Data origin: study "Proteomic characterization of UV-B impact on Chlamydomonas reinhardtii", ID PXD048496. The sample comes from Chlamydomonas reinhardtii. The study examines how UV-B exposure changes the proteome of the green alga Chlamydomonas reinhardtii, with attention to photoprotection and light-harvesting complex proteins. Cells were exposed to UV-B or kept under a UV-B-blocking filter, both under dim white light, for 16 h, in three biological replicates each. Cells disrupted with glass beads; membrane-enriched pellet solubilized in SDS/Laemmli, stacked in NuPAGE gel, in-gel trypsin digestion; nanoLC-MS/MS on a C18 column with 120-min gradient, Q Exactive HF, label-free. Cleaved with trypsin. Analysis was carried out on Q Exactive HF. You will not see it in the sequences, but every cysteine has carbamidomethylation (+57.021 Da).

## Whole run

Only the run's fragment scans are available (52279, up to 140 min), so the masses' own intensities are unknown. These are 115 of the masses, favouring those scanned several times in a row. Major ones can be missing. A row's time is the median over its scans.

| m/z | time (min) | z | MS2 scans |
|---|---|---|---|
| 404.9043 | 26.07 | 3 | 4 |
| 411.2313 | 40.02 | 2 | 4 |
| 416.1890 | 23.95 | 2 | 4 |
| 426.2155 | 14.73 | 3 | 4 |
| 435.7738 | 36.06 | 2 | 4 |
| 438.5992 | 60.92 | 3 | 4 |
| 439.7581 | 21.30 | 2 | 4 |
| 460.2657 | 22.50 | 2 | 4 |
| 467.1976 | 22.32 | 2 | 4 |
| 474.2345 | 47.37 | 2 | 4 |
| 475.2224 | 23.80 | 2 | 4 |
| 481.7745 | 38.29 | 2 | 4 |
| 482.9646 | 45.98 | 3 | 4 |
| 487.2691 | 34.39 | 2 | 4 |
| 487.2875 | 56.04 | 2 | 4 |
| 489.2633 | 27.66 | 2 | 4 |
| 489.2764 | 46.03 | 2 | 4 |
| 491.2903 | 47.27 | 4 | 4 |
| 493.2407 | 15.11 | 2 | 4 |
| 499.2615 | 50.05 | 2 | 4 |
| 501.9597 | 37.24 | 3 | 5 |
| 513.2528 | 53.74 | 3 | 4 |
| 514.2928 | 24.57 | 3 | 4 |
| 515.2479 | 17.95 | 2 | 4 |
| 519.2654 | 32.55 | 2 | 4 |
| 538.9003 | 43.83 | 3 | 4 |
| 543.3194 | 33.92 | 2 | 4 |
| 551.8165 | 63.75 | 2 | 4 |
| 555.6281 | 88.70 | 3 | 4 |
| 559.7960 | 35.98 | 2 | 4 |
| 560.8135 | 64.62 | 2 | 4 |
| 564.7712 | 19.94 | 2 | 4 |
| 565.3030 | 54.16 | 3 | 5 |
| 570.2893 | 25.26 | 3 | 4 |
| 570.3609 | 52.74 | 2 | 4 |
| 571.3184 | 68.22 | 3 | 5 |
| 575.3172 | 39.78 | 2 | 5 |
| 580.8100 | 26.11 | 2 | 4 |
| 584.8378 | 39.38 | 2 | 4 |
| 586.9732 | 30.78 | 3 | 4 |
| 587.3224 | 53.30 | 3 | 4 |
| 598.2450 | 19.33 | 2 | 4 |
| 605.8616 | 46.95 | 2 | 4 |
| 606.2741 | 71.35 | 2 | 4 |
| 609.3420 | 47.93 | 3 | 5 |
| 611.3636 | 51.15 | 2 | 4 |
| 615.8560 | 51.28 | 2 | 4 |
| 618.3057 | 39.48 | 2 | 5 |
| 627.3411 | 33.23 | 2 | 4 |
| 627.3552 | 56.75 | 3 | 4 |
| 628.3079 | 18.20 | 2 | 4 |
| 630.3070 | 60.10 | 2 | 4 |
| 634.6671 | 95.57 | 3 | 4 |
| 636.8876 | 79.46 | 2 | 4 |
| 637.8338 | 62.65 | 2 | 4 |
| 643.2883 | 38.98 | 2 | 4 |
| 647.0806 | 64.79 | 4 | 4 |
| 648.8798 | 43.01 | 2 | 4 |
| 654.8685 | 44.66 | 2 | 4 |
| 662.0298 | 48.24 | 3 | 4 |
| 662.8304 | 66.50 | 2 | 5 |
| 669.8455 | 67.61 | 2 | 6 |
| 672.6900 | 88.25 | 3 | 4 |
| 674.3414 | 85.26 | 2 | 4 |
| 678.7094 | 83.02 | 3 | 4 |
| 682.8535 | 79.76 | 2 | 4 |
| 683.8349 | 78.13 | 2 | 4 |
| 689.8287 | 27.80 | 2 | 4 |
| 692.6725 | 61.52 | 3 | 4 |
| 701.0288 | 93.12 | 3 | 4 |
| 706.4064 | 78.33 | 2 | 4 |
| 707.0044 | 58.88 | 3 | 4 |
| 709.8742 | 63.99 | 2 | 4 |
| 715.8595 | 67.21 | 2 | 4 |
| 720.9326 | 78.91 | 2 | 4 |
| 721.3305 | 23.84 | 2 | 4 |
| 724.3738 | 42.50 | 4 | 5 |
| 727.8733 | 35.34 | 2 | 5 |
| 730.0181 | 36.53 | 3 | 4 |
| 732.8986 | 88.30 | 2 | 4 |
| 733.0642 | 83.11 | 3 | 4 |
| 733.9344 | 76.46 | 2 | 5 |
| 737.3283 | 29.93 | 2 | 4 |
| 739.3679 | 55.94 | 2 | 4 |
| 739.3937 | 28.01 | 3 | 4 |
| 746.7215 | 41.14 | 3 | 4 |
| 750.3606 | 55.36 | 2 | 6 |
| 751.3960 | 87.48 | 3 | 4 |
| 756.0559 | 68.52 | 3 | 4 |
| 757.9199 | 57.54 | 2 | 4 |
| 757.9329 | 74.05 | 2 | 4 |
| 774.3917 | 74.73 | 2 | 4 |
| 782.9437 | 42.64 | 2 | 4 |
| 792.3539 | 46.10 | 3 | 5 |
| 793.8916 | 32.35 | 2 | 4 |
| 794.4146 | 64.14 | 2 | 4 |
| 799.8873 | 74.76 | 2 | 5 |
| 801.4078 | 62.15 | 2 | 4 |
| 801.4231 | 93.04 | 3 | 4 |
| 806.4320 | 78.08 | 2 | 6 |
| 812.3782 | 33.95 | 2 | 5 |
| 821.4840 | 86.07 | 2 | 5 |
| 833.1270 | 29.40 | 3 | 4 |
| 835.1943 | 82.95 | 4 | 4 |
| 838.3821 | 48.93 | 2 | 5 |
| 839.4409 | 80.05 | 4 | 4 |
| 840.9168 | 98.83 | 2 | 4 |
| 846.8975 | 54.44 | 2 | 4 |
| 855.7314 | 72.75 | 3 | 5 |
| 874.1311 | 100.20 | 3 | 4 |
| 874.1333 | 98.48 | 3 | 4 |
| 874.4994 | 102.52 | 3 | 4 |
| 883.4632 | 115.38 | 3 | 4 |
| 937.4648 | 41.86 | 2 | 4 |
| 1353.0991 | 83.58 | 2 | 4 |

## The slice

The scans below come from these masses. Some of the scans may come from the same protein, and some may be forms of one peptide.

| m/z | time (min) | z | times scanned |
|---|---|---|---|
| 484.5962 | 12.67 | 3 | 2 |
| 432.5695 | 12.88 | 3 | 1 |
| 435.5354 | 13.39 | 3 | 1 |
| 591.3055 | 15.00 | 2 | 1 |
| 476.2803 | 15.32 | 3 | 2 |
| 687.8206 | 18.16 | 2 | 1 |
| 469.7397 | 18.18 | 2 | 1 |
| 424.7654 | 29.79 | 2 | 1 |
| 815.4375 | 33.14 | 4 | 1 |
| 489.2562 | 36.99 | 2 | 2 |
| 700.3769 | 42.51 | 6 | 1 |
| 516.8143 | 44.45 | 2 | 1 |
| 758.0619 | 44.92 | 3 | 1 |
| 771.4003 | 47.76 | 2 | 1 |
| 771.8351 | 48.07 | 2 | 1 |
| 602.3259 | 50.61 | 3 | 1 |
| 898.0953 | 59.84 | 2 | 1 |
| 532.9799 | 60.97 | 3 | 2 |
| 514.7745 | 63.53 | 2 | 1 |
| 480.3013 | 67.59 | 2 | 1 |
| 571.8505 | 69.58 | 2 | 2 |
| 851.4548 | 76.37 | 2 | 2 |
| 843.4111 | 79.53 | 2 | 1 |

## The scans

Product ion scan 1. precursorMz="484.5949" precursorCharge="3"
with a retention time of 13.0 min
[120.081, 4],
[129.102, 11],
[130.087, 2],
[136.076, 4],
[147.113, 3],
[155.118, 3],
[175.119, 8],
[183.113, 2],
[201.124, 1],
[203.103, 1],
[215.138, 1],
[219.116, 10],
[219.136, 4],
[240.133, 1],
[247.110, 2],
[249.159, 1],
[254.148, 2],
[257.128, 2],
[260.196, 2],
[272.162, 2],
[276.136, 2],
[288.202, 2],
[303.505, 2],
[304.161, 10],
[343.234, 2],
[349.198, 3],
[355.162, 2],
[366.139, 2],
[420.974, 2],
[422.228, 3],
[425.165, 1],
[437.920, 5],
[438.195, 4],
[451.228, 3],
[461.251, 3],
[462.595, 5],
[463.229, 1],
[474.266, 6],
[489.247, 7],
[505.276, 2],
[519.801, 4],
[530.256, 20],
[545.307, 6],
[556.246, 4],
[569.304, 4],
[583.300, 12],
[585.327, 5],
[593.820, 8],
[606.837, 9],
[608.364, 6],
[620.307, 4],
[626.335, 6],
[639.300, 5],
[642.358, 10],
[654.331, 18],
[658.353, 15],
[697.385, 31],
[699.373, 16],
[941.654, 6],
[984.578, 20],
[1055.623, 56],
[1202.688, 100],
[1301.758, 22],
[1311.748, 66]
What it could be:
1. RPGGSAGAVGPAGLER | 0.99
Protein: Uncharacterized protein (CHLRE_10g459950v5, A0A2K3DBT8)
Marked peaks:
y1 175.119
y2 304.161
y4 474.266
y5 545.307
y6 642.358
y7 699.373
b7 583.300
b8 654.331
b5-H2O(2+) 219.116
a8 626.335

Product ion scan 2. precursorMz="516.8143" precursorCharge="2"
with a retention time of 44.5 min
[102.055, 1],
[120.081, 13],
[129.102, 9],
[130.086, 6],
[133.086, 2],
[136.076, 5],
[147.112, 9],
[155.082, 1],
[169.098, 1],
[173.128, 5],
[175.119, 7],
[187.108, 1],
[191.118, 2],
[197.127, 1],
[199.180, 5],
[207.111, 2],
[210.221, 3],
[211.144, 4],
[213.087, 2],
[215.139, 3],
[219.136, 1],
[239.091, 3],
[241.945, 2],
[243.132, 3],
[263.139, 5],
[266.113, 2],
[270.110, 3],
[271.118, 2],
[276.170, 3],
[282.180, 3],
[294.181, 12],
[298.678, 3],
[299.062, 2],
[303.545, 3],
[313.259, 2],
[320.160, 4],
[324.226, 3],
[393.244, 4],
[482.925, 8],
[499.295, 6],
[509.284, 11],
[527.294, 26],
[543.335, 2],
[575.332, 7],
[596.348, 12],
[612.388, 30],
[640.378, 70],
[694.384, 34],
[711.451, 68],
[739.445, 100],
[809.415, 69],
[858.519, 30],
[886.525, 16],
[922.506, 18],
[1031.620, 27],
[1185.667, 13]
What it could be:
1. (fo)-RLQTLVFK | 0.70
2. something else | 0.30
Protein: Uncharacterized protein (CHLRE_08g359750v5, A8JGF8), if the peptide is right
Marked peaks:
y1 147.112
y2 294.181
y3 393.244
b4 527.294
b5 640.378
b6 739.445
b7 886.525
y1-H2O 129.102
y1-NH3 130.086
y2-H2O 276.170
b4-H2O 509.284
a4 499.295
a6 711.451
a7 858.519
immonium F 120.081

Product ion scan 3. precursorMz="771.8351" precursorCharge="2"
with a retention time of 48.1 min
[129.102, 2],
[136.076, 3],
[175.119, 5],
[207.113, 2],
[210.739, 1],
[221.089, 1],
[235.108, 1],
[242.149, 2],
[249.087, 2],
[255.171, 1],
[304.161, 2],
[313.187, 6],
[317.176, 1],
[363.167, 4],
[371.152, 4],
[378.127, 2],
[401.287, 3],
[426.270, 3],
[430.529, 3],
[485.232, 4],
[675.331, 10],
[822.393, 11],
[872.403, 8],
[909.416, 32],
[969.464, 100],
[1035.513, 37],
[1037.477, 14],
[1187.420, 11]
What it could be: unassigned

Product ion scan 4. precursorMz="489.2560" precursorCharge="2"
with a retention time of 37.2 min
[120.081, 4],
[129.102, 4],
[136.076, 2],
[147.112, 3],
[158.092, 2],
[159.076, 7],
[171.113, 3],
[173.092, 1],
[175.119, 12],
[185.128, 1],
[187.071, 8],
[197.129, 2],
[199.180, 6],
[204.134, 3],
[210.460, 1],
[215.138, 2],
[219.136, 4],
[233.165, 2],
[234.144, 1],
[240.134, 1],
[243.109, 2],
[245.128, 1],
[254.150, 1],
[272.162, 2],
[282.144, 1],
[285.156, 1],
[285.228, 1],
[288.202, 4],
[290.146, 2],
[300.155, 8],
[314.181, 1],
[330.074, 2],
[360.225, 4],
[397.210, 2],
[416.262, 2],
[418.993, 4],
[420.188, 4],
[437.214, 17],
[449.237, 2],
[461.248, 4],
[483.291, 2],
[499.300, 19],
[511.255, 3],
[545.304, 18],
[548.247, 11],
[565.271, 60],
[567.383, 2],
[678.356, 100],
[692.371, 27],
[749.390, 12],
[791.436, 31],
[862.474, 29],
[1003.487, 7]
What it could be:
1. DALLQFDR | 0.99
Protein: Small ribosomal subunit protein uS9c (CHLRE_13g573351v5, A8HSU7)
Marked peaks:
y1 175.119
y2 290.146
y3 437.214
y4 565.271
y5 678.356
y6 791.436
y7 862.474
b2 187.071
b3 300.155
y1-NH3 158.092
y3-NH3 420.188
y4-NH3 548.247
b3-H2O 282.144
a2 159.076
a3 272.162
int(AL) 185.128
immonium F 120.081

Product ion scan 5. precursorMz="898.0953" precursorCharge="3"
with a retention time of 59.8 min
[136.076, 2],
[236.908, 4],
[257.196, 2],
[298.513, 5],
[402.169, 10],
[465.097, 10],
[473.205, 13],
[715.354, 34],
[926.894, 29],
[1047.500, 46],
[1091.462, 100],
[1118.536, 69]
What it could be:
1. RVEEM(ox)TEAELEQLASEVDADKQR | 0.60
2. something else | 0.40
Protein: Uncharacterized protein (CHLRE_01g000850v5, A8JD41), if the peptide is right
Marked peaks:
y9 1047.500
y10 1118.536
b9 1091.462
b8-NH3(2+) 473.205

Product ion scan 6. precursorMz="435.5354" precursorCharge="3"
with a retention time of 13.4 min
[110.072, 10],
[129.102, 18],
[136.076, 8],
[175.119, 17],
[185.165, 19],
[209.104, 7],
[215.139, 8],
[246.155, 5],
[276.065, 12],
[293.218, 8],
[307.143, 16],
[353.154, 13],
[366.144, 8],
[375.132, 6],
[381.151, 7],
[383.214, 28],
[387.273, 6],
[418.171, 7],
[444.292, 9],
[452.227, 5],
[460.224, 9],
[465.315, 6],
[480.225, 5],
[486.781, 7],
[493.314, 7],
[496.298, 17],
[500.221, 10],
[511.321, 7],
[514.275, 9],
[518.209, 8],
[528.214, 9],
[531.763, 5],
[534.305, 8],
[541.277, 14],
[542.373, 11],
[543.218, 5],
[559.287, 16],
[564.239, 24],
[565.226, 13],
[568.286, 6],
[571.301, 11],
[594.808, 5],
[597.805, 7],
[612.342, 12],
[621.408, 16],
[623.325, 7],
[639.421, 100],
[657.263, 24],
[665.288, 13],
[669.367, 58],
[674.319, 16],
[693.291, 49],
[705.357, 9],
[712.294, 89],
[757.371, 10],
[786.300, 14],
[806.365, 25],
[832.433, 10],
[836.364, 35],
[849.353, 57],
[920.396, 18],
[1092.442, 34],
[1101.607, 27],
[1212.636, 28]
What it could be:
1. LVGDAHFEECK | 0.99
Protein: Uncharacterized protein (CHLRE_17g698450v5, A0A2K3CNR2)
Marked peaks:
y2 307.143
y4 565.226
y5 712.294
y6 849.353
y7 920.396
y8(2+) 518.209
y9 1092.442
y1-H2O 129.102
y3-H2O 418.171
a2 185.165
int(GDAH) 381.151
int(HFEE) 543.218
immonium H 110.072

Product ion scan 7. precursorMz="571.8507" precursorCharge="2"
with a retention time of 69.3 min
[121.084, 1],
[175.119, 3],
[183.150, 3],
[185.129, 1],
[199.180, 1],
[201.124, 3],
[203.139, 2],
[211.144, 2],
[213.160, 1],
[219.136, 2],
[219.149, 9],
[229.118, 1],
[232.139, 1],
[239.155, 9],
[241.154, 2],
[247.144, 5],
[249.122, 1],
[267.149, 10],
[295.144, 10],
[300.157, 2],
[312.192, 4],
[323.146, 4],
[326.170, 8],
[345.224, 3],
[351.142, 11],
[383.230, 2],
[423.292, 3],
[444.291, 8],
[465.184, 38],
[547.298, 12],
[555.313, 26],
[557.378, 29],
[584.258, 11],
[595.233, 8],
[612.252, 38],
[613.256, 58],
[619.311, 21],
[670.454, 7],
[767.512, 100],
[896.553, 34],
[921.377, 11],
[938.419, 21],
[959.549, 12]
What it could be:
1. VFEPILVIGR | 0.99
Protein: Small ribosomal subunit protein uS9c (CHLRE_13g573351v5, A8HSU7)
Marked peaks:
y1 175.119
y2 232.139
y3 345.224
y4 444.291
y5 557.378
y6 670.454
y7 767.512
y8 896.553
b2 247.144
a2 219.149

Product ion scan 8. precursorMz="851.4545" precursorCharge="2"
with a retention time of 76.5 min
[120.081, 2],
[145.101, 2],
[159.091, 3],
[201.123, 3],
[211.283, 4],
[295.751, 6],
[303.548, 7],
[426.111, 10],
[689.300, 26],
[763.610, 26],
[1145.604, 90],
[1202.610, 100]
What it could be:
1. SIIWGPSYLNADIPR | 0.60
2. something else | 0.40
Protein: Pherophorin domain-containing protein (CHLRE_02g095095v5, A0A2K3E1Q2), if the peptide is right
Marked peaks:
y10 1145.604
b2 201.123
b11 1202.610
immonium W 159.091

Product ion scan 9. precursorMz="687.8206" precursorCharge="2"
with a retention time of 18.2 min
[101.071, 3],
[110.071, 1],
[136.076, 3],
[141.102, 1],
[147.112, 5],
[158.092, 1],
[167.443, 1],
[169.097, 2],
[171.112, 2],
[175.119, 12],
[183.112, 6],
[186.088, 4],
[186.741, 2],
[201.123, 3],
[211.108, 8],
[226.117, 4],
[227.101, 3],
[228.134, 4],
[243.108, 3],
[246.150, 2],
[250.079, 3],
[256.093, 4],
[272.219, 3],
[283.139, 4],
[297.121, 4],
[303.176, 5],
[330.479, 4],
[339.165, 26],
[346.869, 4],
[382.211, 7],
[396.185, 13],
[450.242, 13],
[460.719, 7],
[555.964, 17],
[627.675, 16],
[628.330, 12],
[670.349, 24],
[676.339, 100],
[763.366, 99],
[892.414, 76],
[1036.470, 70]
What it could be:
1. (pyro)-QVQGSESPEFQR | 0.99
Protein: Gelsolin-like domain-containing protein (CHLRE_12g555550v5, A0A2K3D5U6)
Marked peaks:
y1 175.119
y2 303.176
y3 450.242
y5 676.339
y6 763.366
y7 892.414
y9 1036.470
b2 211.108
b3 339.165
b4 396.185
y1-NH3 158.092
a2 183.112
int(QG) 186.088
int(PE) 227.101
int(VQ) 228.134
immonium Q 101.071

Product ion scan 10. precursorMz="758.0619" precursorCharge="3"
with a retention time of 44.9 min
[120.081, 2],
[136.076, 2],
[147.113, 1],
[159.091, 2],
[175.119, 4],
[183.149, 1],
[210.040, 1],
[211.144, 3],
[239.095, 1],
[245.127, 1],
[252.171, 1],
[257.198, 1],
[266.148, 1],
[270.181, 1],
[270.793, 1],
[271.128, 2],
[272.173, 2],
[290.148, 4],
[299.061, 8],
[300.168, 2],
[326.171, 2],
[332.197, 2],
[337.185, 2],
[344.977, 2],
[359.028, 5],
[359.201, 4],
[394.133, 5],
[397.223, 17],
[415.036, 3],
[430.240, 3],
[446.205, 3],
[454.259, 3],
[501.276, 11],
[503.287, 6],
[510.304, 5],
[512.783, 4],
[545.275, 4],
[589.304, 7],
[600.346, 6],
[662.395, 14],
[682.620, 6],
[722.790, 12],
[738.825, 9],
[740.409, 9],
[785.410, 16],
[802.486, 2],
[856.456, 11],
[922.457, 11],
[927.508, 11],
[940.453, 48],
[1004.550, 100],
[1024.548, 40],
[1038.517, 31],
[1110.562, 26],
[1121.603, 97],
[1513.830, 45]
What it could be:
1. AGTVYAPGLSYAPPAAGGAVAAPSR | 0.90
Protein: Chloroplast Flu-like protein long form (CHLRE_10g460050v5, Q64FN8)
Marked peaks:
y1 175.119
y3 359.201
y4 430.240
y5 501.276
y6 600.346
y10 856.456
y11 927.508
y12 1024.548
y12(2+) 512.783
y13 1121.603
y2-NH3 245.127
b6-H2O 545.275
int(APP) 266.148
int(APPA) 337.185
immonium Y 136.076

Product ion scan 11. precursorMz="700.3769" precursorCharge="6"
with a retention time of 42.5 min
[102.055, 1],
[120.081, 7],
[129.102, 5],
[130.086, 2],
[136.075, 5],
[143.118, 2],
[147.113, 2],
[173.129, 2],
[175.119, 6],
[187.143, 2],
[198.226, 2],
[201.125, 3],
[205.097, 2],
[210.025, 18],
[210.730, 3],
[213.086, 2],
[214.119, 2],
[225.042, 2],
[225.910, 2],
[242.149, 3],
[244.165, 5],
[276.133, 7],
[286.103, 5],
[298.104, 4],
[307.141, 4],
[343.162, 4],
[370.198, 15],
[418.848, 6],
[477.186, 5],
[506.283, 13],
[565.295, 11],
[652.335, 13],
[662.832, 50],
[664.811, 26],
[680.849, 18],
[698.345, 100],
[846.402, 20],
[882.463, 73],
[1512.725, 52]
What it could be: no confident match

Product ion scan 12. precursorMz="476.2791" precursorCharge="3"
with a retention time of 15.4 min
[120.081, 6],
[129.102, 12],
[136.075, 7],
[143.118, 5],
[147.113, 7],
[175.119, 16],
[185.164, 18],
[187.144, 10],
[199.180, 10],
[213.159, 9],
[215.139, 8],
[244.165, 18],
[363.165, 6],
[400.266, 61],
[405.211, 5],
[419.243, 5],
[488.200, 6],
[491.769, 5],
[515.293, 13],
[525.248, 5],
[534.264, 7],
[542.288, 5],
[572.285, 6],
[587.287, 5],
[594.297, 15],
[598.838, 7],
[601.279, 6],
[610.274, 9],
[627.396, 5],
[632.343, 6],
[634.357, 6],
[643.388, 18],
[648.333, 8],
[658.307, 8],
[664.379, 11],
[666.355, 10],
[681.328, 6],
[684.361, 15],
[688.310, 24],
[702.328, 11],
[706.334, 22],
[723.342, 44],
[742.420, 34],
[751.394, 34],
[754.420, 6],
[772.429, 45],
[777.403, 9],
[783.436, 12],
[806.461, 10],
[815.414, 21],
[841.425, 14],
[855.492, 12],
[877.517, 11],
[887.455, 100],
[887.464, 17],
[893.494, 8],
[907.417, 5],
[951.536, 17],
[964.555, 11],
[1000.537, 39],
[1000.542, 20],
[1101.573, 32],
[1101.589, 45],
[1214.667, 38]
What it could be:
1. VLLTLDEKDPKR | 0.99
Protein: Uncharacterized protein (CHLRE_08g359750v5, A8JGF8)
Marked peaks:
y1 175.119
y3 400.266
y4 515.293
y5 643.388
y6 772.429
y7 887.455
y8 1000.542
y9 1101.589
y10 1214.667
y11(2+) 664.379
b2 213.159
y6-H2O 754.420
y8-H2O(2+) 491.769
y9-H2O(2+) 542.288
y10-H2O(2+) 598.838
a2 185.164
int(LT-CO) 187.144
int(LT) 215.139
int(DEKD) 488.200

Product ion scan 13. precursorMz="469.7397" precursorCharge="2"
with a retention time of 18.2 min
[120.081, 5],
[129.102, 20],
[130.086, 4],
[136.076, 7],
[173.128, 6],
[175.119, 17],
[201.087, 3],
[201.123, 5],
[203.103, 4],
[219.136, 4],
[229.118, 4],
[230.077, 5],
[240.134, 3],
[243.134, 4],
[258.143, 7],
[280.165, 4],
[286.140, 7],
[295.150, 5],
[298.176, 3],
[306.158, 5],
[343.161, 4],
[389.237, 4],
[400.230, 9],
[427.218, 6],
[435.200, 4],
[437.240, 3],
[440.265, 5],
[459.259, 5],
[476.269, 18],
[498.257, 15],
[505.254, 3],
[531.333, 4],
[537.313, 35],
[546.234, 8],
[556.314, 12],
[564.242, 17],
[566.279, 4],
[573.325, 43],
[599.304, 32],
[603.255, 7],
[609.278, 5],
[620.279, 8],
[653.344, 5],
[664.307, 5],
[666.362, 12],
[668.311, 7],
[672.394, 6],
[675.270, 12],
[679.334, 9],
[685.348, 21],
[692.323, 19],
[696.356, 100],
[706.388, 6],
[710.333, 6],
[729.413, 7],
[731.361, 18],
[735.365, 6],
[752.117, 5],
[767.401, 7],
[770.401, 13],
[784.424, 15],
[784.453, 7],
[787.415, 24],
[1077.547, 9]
What it could be: no reliable match
Several fragments fit a peptide of similar m/z: SSEALKDVPSLEK, charge 3, m/z 468.25; its peaks: y3 389.237, y4 476.269, y5 573.325, y6 672.394, b7 731.361, y7 787.415

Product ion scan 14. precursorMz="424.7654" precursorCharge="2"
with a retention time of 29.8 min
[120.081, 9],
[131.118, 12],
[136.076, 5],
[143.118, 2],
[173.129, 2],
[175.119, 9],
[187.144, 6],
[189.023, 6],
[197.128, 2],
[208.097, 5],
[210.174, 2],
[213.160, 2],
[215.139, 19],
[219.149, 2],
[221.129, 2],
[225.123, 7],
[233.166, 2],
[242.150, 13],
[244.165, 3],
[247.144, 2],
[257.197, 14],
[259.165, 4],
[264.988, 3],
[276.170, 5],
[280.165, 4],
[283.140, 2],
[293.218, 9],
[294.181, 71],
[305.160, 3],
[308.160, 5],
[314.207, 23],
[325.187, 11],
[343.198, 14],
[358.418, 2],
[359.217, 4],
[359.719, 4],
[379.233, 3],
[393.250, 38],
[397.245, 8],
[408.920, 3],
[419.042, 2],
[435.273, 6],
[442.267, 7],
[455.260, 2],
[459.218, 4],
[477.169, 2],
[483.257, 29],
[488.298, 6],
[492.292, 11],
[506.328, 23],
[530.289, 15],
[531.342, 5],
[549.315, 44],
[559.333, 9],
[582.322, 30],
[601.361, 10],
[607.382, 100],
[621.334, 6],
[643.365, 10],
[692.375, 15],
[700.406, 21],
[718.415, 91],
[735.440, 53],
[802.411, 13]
What it could be:
1. LQTLVFK | 0.99
Protein: Uncharacterized protein (CHLRE_08g359750v5, A8JGF8)
Marked peaks:
y2 294.181
y3 393.250
y4 506.328
y5 607.382
y6 735.440
b2 242.150
b3 343.198
y2-H2O 276.170
y6-NH3 718.415
y6-H2O(2+) 359.217
b2-NH3 225.123
b3-H2O 325.187
int(TL-CO) 187.144
int(TL-H2O) 197.128
int(LV) 213.160
int(TL) 215.139
int(VF-CO) 219.149
int(VF) 247.144
int(TLV) 314.207
int(QTLV) 442.267
immonium F 120.081

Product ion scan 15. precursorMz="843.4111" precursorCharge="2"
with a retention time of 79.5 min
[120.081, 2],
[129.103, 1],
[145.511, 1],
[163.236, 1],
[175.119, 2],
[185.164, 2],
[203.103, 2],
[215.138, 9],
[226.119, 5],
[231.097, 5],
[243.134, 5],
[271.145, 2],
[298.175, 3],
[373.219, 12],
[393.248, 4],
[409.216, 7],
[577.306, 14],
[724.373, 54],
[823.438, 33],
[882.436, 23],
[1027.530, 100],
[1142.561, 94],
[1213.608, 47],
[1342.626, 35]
What it could be:
1. ELTEADGFVFGFPTR | 0.99
Protein: NAD(P)H dehydrogenase (quinone) (CHLRE_10g456050v5, Q19VH4)
Marked peaks:
y1 175.119
y3 373.219
y5 577.306
y6 724.373
y7 823.438
y9 1027.530
y10 1142.561
y11 1213.608
y12 1342.626
b2 243.134
a2 215.138
int(TE-CO) 203.103
int(TE) 231.097
immonium F 120.081

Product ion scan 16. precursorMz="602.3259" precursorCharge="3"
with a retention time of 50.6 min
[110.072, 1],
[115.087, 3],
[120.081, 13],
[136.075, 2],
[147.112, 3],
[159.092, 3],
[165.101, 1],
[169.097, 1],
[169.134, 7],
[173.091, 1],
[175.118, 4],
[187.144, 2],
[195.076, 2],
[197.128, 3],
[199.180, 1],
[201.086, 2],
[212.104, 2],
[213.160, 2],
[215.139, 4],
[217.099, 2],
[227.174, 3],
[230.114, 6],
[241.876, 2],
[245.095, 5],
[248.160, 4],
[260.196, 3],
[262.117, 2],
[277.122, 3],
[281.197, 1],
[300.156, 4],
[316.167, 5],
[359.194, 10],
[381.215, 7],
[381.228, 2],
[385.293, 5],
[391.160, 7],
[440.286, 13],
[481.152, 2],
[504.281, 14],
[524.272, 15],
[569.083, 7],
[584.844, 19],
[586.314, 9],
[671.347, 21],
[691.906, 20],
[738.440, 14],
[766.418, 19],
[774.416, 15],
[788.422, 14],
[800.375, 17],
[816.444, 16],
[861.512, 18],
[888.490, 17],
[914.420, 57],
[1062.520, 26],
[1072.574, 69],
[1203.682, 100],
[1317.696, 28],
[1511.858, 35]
What it could be:
1. TQELIRFDQVAPM(ox)LK | 0.45
2. something else | 0.55
Protein: Eukaryotic translation initiation factor 3 subunit K (CHLRE_12g515650v5, A8JHW7), if the peptide is right
Marked peaks:
y1 147.112
y2 260.196
y4 504.281
y13(2+) 788.422
b2 230.114
b7 888.490
y4-CH4SO 440.286
y13-CH4SO 1511.858
b2-H2O 212.104
immonium F 120.081

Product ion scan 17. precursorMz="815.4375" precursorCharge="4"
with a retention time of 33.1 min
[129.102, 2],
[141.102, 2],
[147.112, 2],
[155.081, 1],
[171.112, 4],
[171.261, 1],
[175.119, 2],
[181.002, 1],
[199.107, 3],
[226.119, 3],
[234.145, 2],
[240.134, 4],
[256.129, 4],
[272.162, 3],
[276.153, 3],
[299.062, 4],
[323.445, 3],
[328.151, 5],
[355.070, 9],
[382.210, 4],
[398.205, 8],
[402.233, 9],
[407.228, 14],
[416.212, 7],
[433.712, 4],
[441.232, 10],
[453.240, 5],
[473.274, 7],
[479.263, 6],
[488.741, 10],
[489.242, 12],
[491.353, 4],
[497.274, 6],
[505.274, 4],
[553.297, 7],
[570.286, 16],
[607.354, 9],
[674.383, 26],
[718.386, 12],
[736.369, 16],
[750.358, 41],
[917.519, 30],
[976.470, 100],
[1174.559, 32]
What it could be:
1. AATTALGITAPAAAKPPAAAAPAAGPTPTSAM(ox)APASK via the M+1 peak | 0.60
2. something else | 0.40
Protein: Uncharacterized protein (CHLRE_24g755497v5, A0A2K3CN34), if the peptide is right
Marked peaks:
y1 147.112
y2 234.145
y4 402.233
y5 473.274
y10 976.470
y10(2+) 488.741
y12 1174.559
b5 416.212
y1-H2O 129.102
b3-H2O 226.119
b5-H2O 398.205
int(APA) 240.134
int(GPT) 256.129
int(GIT) 272.162
int(PAAAA) 382.210
int(PPAAAA) 479.263
y10(2+) M+1 489.242

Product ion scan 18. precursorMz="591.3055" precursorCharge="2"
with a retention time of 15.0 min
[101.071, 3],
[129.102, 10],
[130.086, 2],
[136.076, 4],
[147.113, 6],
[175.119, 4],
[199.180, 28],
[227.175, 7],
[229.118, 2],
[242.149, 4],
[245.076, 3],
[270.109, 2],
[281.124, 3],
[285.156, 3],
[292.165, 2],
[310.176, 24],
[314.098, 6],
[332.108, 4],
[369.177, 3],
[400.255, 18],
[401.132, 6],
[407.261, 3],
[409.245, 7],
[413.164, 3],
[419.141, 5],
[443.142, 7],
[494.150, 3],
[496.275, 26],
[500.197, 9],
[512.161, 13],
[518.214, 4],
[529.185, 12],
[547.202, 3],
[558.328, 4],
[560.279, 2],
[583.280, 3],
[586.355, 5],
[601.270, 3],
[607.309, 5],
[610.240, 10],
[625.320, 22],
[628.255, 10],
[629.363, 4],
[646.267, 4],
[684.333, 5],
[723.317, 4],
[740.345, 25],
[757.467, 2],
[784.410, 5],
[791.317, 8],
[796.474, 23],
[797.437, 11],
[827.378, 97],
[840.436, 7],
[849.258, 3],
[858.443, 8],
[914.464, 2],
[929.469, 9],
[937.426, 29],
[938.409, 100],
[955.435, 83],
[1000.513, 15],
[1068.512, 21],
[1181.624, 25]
What it could be:
1. LLQSDESVYK | 0.99
Protein: Eukaryotic translation initiation factor 3 subunit K (CHLRE_12g515650v5, A8JHW7)
Marked peaks:
y1 147.113
y2 310.176
y3 409.245
y4 496.275
y5 625.320
y6 740.345
y7 827.378
y8 955.435
y9 1068.512
b2 227.175
y1-H2O 129.102
y1-NH3 130.086
y2-H2O 292.165
y5-H2O 607.309
y6-NH3 723.317
y8-H2O 937.426
y8-NH3 938.409
a2 199.180
int(LQ) 242.149
int(DE) 245.076
int(SDE-H2O) 314.098
int(SDE) 332.108
int(SDES) 419.141
immonium Q 101.071
immonium Y 136.076

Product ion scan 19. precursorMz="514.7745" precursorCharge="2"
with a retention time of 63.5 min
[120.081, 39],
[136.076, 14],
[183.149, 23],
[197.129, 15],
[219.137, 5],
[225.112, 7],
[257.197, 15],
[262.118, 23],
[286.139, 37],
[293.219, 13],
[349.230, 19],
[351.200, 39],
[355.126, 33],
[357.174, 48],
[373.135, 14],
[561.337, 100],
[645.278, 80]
What it could be:
1. (pyro)-QGEGLPLFGK | 0.60
2. something else | 0.40
Protein: Plastid lipid-associated protein/fibrillin conserved domain-containing protein (CHLRE_03g176350v5, A0A2K3DXF5), if the peptide is right
Marked peaks:
y3 351.200
y5 561.337
b4 355.126
int(GEGL) 357.174
immonium F 120.081

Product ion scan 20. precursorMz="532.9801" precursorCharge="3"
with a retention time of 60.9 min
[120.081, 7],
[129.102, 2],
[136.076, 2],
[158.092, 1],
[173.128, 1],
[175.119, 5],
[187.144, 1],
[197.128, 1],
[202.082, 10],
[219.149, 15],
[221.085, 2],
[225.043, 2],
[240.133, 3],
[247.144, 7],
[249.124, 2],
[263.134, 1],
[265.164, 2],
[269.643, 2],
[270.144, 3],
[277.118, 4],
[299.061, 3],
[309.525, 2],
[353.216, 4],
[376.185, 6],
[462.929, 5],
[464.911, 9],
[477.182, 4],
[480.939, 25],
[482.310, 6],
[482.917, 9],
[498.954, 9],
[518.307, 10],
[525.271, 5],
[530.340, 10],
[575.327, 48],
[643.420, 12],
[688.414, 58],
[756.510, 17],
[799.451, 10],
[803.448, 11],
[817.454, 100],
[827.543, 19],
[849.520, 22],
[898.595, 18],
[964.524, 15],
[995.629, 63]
What it could be:
1. SNIVGMPAALLLNKR | 0.99
Protein: Uncharacterized protein (CHLRE_17g698450v5, A0A2K3CNR2)
Marked peaks:
y1 175.119
y4 530.340
y5 643.420
y6 756.510
y7 827.543
y8 898.595
y9 995.629
b2 202.082
y1-NH3 158.092
int(PAA) 240.133
int(PAAL) 353.216

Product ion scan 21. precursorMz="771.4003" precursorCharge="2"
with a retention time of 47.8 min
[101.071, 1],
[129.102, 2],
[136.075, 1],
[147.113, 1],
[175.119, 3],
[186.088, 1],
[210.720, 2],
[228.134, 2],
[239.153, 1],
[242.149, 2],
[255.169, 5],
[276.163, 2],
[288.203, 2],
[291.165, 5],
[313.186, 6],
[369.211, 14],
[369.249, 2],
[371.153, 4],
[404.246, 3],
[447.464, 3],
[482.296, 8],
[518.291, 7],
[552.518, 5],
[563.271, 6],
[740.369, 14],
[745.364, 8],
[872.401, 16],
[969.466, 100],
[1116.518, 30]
What it could be:
1. ALQLFPPPDSATER | 0.90
Protein: Clathrin adaptor alpha/beta/gamma-adaptin appendage Ig-like subdomain domain-containing protein (CHLRE_12g488850v5, A0A2K3D282)
Marked peaks:
y1 175.119
y5 563.271
y8 872.401
y9 969.466
y10 1116.518
b3 313.186
int(LQ) 242.149
int(PDSA) 371.153
immonium Q 101.071

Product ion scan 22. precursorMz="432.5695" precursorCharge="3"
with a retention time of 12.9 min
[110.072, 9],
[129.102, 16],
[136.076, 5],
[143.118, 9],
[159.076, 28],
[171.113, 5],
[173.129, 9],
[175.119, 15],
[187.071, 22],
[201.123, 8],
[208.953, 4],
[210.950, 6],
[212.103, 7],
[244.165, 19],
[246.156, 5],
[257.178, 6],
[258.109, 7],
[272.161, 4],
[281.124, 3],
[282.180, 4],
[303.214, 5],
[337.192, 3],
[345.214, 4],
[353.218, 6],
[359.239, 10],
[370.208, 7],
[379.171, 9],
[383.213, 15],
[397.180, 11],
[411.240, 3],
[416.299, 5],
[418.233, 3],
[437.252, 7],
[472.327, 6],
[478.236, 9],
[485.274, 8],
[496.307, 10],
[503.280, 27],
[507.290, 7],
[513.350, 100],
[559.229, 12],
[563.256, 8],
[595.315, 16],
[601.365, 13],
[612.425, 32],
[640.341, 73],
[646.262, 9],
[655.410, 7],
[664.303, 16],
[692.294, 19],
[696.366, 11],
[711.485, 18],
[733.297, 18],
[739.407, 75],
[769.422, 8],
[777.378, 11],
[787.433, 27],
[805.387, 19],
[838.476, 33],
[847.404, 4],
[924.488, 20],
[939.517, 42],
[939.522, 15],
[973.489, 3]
What it could be:
1. DAAVTVVHSATPK | 0.99
Protein: Uncharacterized protein (CHLRE_17g698450v5, A0A2K3CNR2)
Marked peaks:
y2 244.165
y3 345.214
y5 503.280
y6 640.341
y7 739.407
y7(2+) 370.208
y8 838.476
y9 939.522
b2 187.071
b3 258.109
y1-H2O 129.102
y5-H2O 485.274
a2 159.076
int(AVT) 272.161
int(HSAT) 397.180
int(TVVH) 437.252
immonium H 110.072

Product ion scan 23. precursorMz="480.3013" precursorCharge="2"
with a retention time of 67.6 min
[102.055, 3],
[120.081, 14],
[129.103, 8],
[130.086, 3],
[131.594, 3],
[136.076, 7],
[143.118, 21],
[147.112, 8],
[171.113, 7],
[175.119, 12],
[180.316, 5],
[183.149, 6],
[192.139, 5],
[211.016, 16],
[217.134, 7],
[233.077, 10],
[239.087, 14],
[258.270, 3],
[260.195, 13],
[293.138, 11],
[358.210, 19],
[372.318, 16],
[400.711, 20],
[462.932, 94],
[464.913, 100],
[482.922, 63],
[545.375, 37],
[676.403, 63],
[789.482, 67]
What it could be:
1. GLLMTALLK | 0.99
Protein: Clathrin adaptor alpha/beta/gamma-adaptin appendage Ig-like subdomain domain-containing protein (CHLRE_12g488850v5, A0A2K3D282)
Marked peaks:
y1 147.112
y2 260.195
y5 545.375
y6 676.403
y7 789.482
b2 171.113
y1-H2O 129.103
y1-NH3 130.086
a2 143.118

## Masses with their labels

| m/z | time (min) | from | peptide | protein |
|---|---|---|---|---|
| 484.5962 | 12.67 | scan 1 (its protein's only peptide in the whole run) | RPGGSAGAVGPAGLER | Uncharacterized protein (A0A2K3DBT8) (rests on one peptide) |
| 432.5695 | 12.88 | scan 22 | DAAVTVVHSATPK | Uncharacterized protein (A0A2K3CNR2) |
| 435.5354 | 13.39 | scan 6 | LVGDAHFEECK | Uncharacterized protein (A0A2K3CNR2) |
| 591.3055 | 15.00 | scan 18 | LLQSDESVYK | Eukaryotic translation initiation factor 3 subunit K (A8JHW7) |
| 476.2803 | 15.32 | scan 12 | VLLTLDEKDPKR | Uncharacterized protein (A8JGF8) |
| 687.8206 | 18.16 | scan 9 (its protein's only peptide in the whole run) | (pyro)-QVQGSESPEFQR | Gelsolin-like domain-containing protein (A0A2K3D5U6) (rests on one peptide) |
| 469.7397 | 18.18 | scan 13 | unknown | - |
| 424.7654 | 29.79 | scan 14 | LQTLVFK | Uncharacterized protein (A8JGF8) |
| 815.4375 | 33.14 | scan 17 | AATTALGITAPAAAKPPAAAAPAAGPTPTSAM(ox)APASK via the M+1 peak (uncertain) | Uncharacterized protein (A0A2K3CN34), if the peptide is right |
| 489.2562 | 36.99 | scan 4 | DALLQFDR | Small ribosomal subunit protein uS9c (A8HSU7) |
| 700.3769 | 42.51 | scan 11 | unknown | - |
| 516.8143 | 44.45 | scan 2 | (fo)-RLQTLVFK (uncertain) | Uncharacterized protein (A8JGF8), if the peptide is right |
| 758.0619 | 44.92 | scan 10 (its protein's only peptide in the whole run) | AGTVYAPGLSYAPPAAGGAVAAPSR | Chloroplast Flu-like protein long form (Q64FN8) (rests on one peptide) |
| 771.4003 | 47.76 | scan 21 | ALQLFPPPDSATER | Clathrin adaptor alpha/beta/gamma-adaptin appendage Ig-like subdomain domain-containing protein (A0A2K3D282) |
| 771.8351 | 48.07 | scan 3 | unknown | - |
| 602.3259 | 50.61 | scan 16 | TQELIRFDQVAPM(ox)LK (only a guess) | Eukaryotic translation initiation factor 3 subunit K (A8JHW7), if the peptide is right |
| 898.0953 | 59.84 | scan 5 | RVEEM(ox)TEAELEQLASEVDADKQR (uncertain) | Uncharacterized protein (A8JD41), if the peptide is right |
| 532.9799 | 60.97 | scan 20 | SNIVGMPAALLLNKR | Uncharacterized protein (A0A2K3CNR2) |
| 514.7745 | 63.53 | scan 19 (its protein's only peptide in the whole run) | (pyro)-QGEGLPLFGK (uncertain) | Plastid lipid-associated protein/fibrillin conserved domain-containing protein (A0A2K3DXF5), if the peptide is right (rests on one peptide) |
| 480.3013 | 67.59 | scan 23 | GLLMTALLK | Clathrin adaptor alpha/beta/gamma-adaptin appendage Ig-like subdomain domain-containing protein (A0A2K3D282) |
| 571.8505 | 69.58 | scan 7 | VFEPILVIGR | Small ribosomal subunit protein uS9c (A8HSU7) |
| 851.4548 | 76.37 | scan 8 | SIIWGPSYLNADIPR (uncertain) | Pherophorin domain-containing protein (A0A2K3E1Q2), if the peptide is right |
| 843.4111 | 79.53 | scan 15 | ELTEADGFVFGFPTR | NAD(P)H dehydrogenase (quinone) (Q19VH4) |

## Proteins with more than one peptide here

- Scans 4 and 7: 2 peptides of Small ribosomal subunit protein uS9c (CHLRE_13g573351v5, A8HSU7). These scans cover residues 47-56 and 106-113 of its 142 residues.
- Scans 6, 20 and 22: 3 peptides of Uncharacterized protein (CHLRE_17g698450v5, A0A2K3CNR2). These scans cover residues 194-221 and 274-284 of its 369 residues.
- Scans 12 and 14: 2 peptides of Uncharacterized protein (CHLRE_08g359750v5, A8JGF8). These scans cover residues 60-71 and 111-117 of its 190 residues. Scan 2 may belong here too.
- Scans 21 and 23: 2 peptides of Clathrin adaptor alpha/beta/gamma-adaptin appendage Ig-like subdomain domain-containing protein (CHLRE_12g488850v5, A0A2K3D282). These scans cover residues 266-279 and 555-563 of its 1162 residues.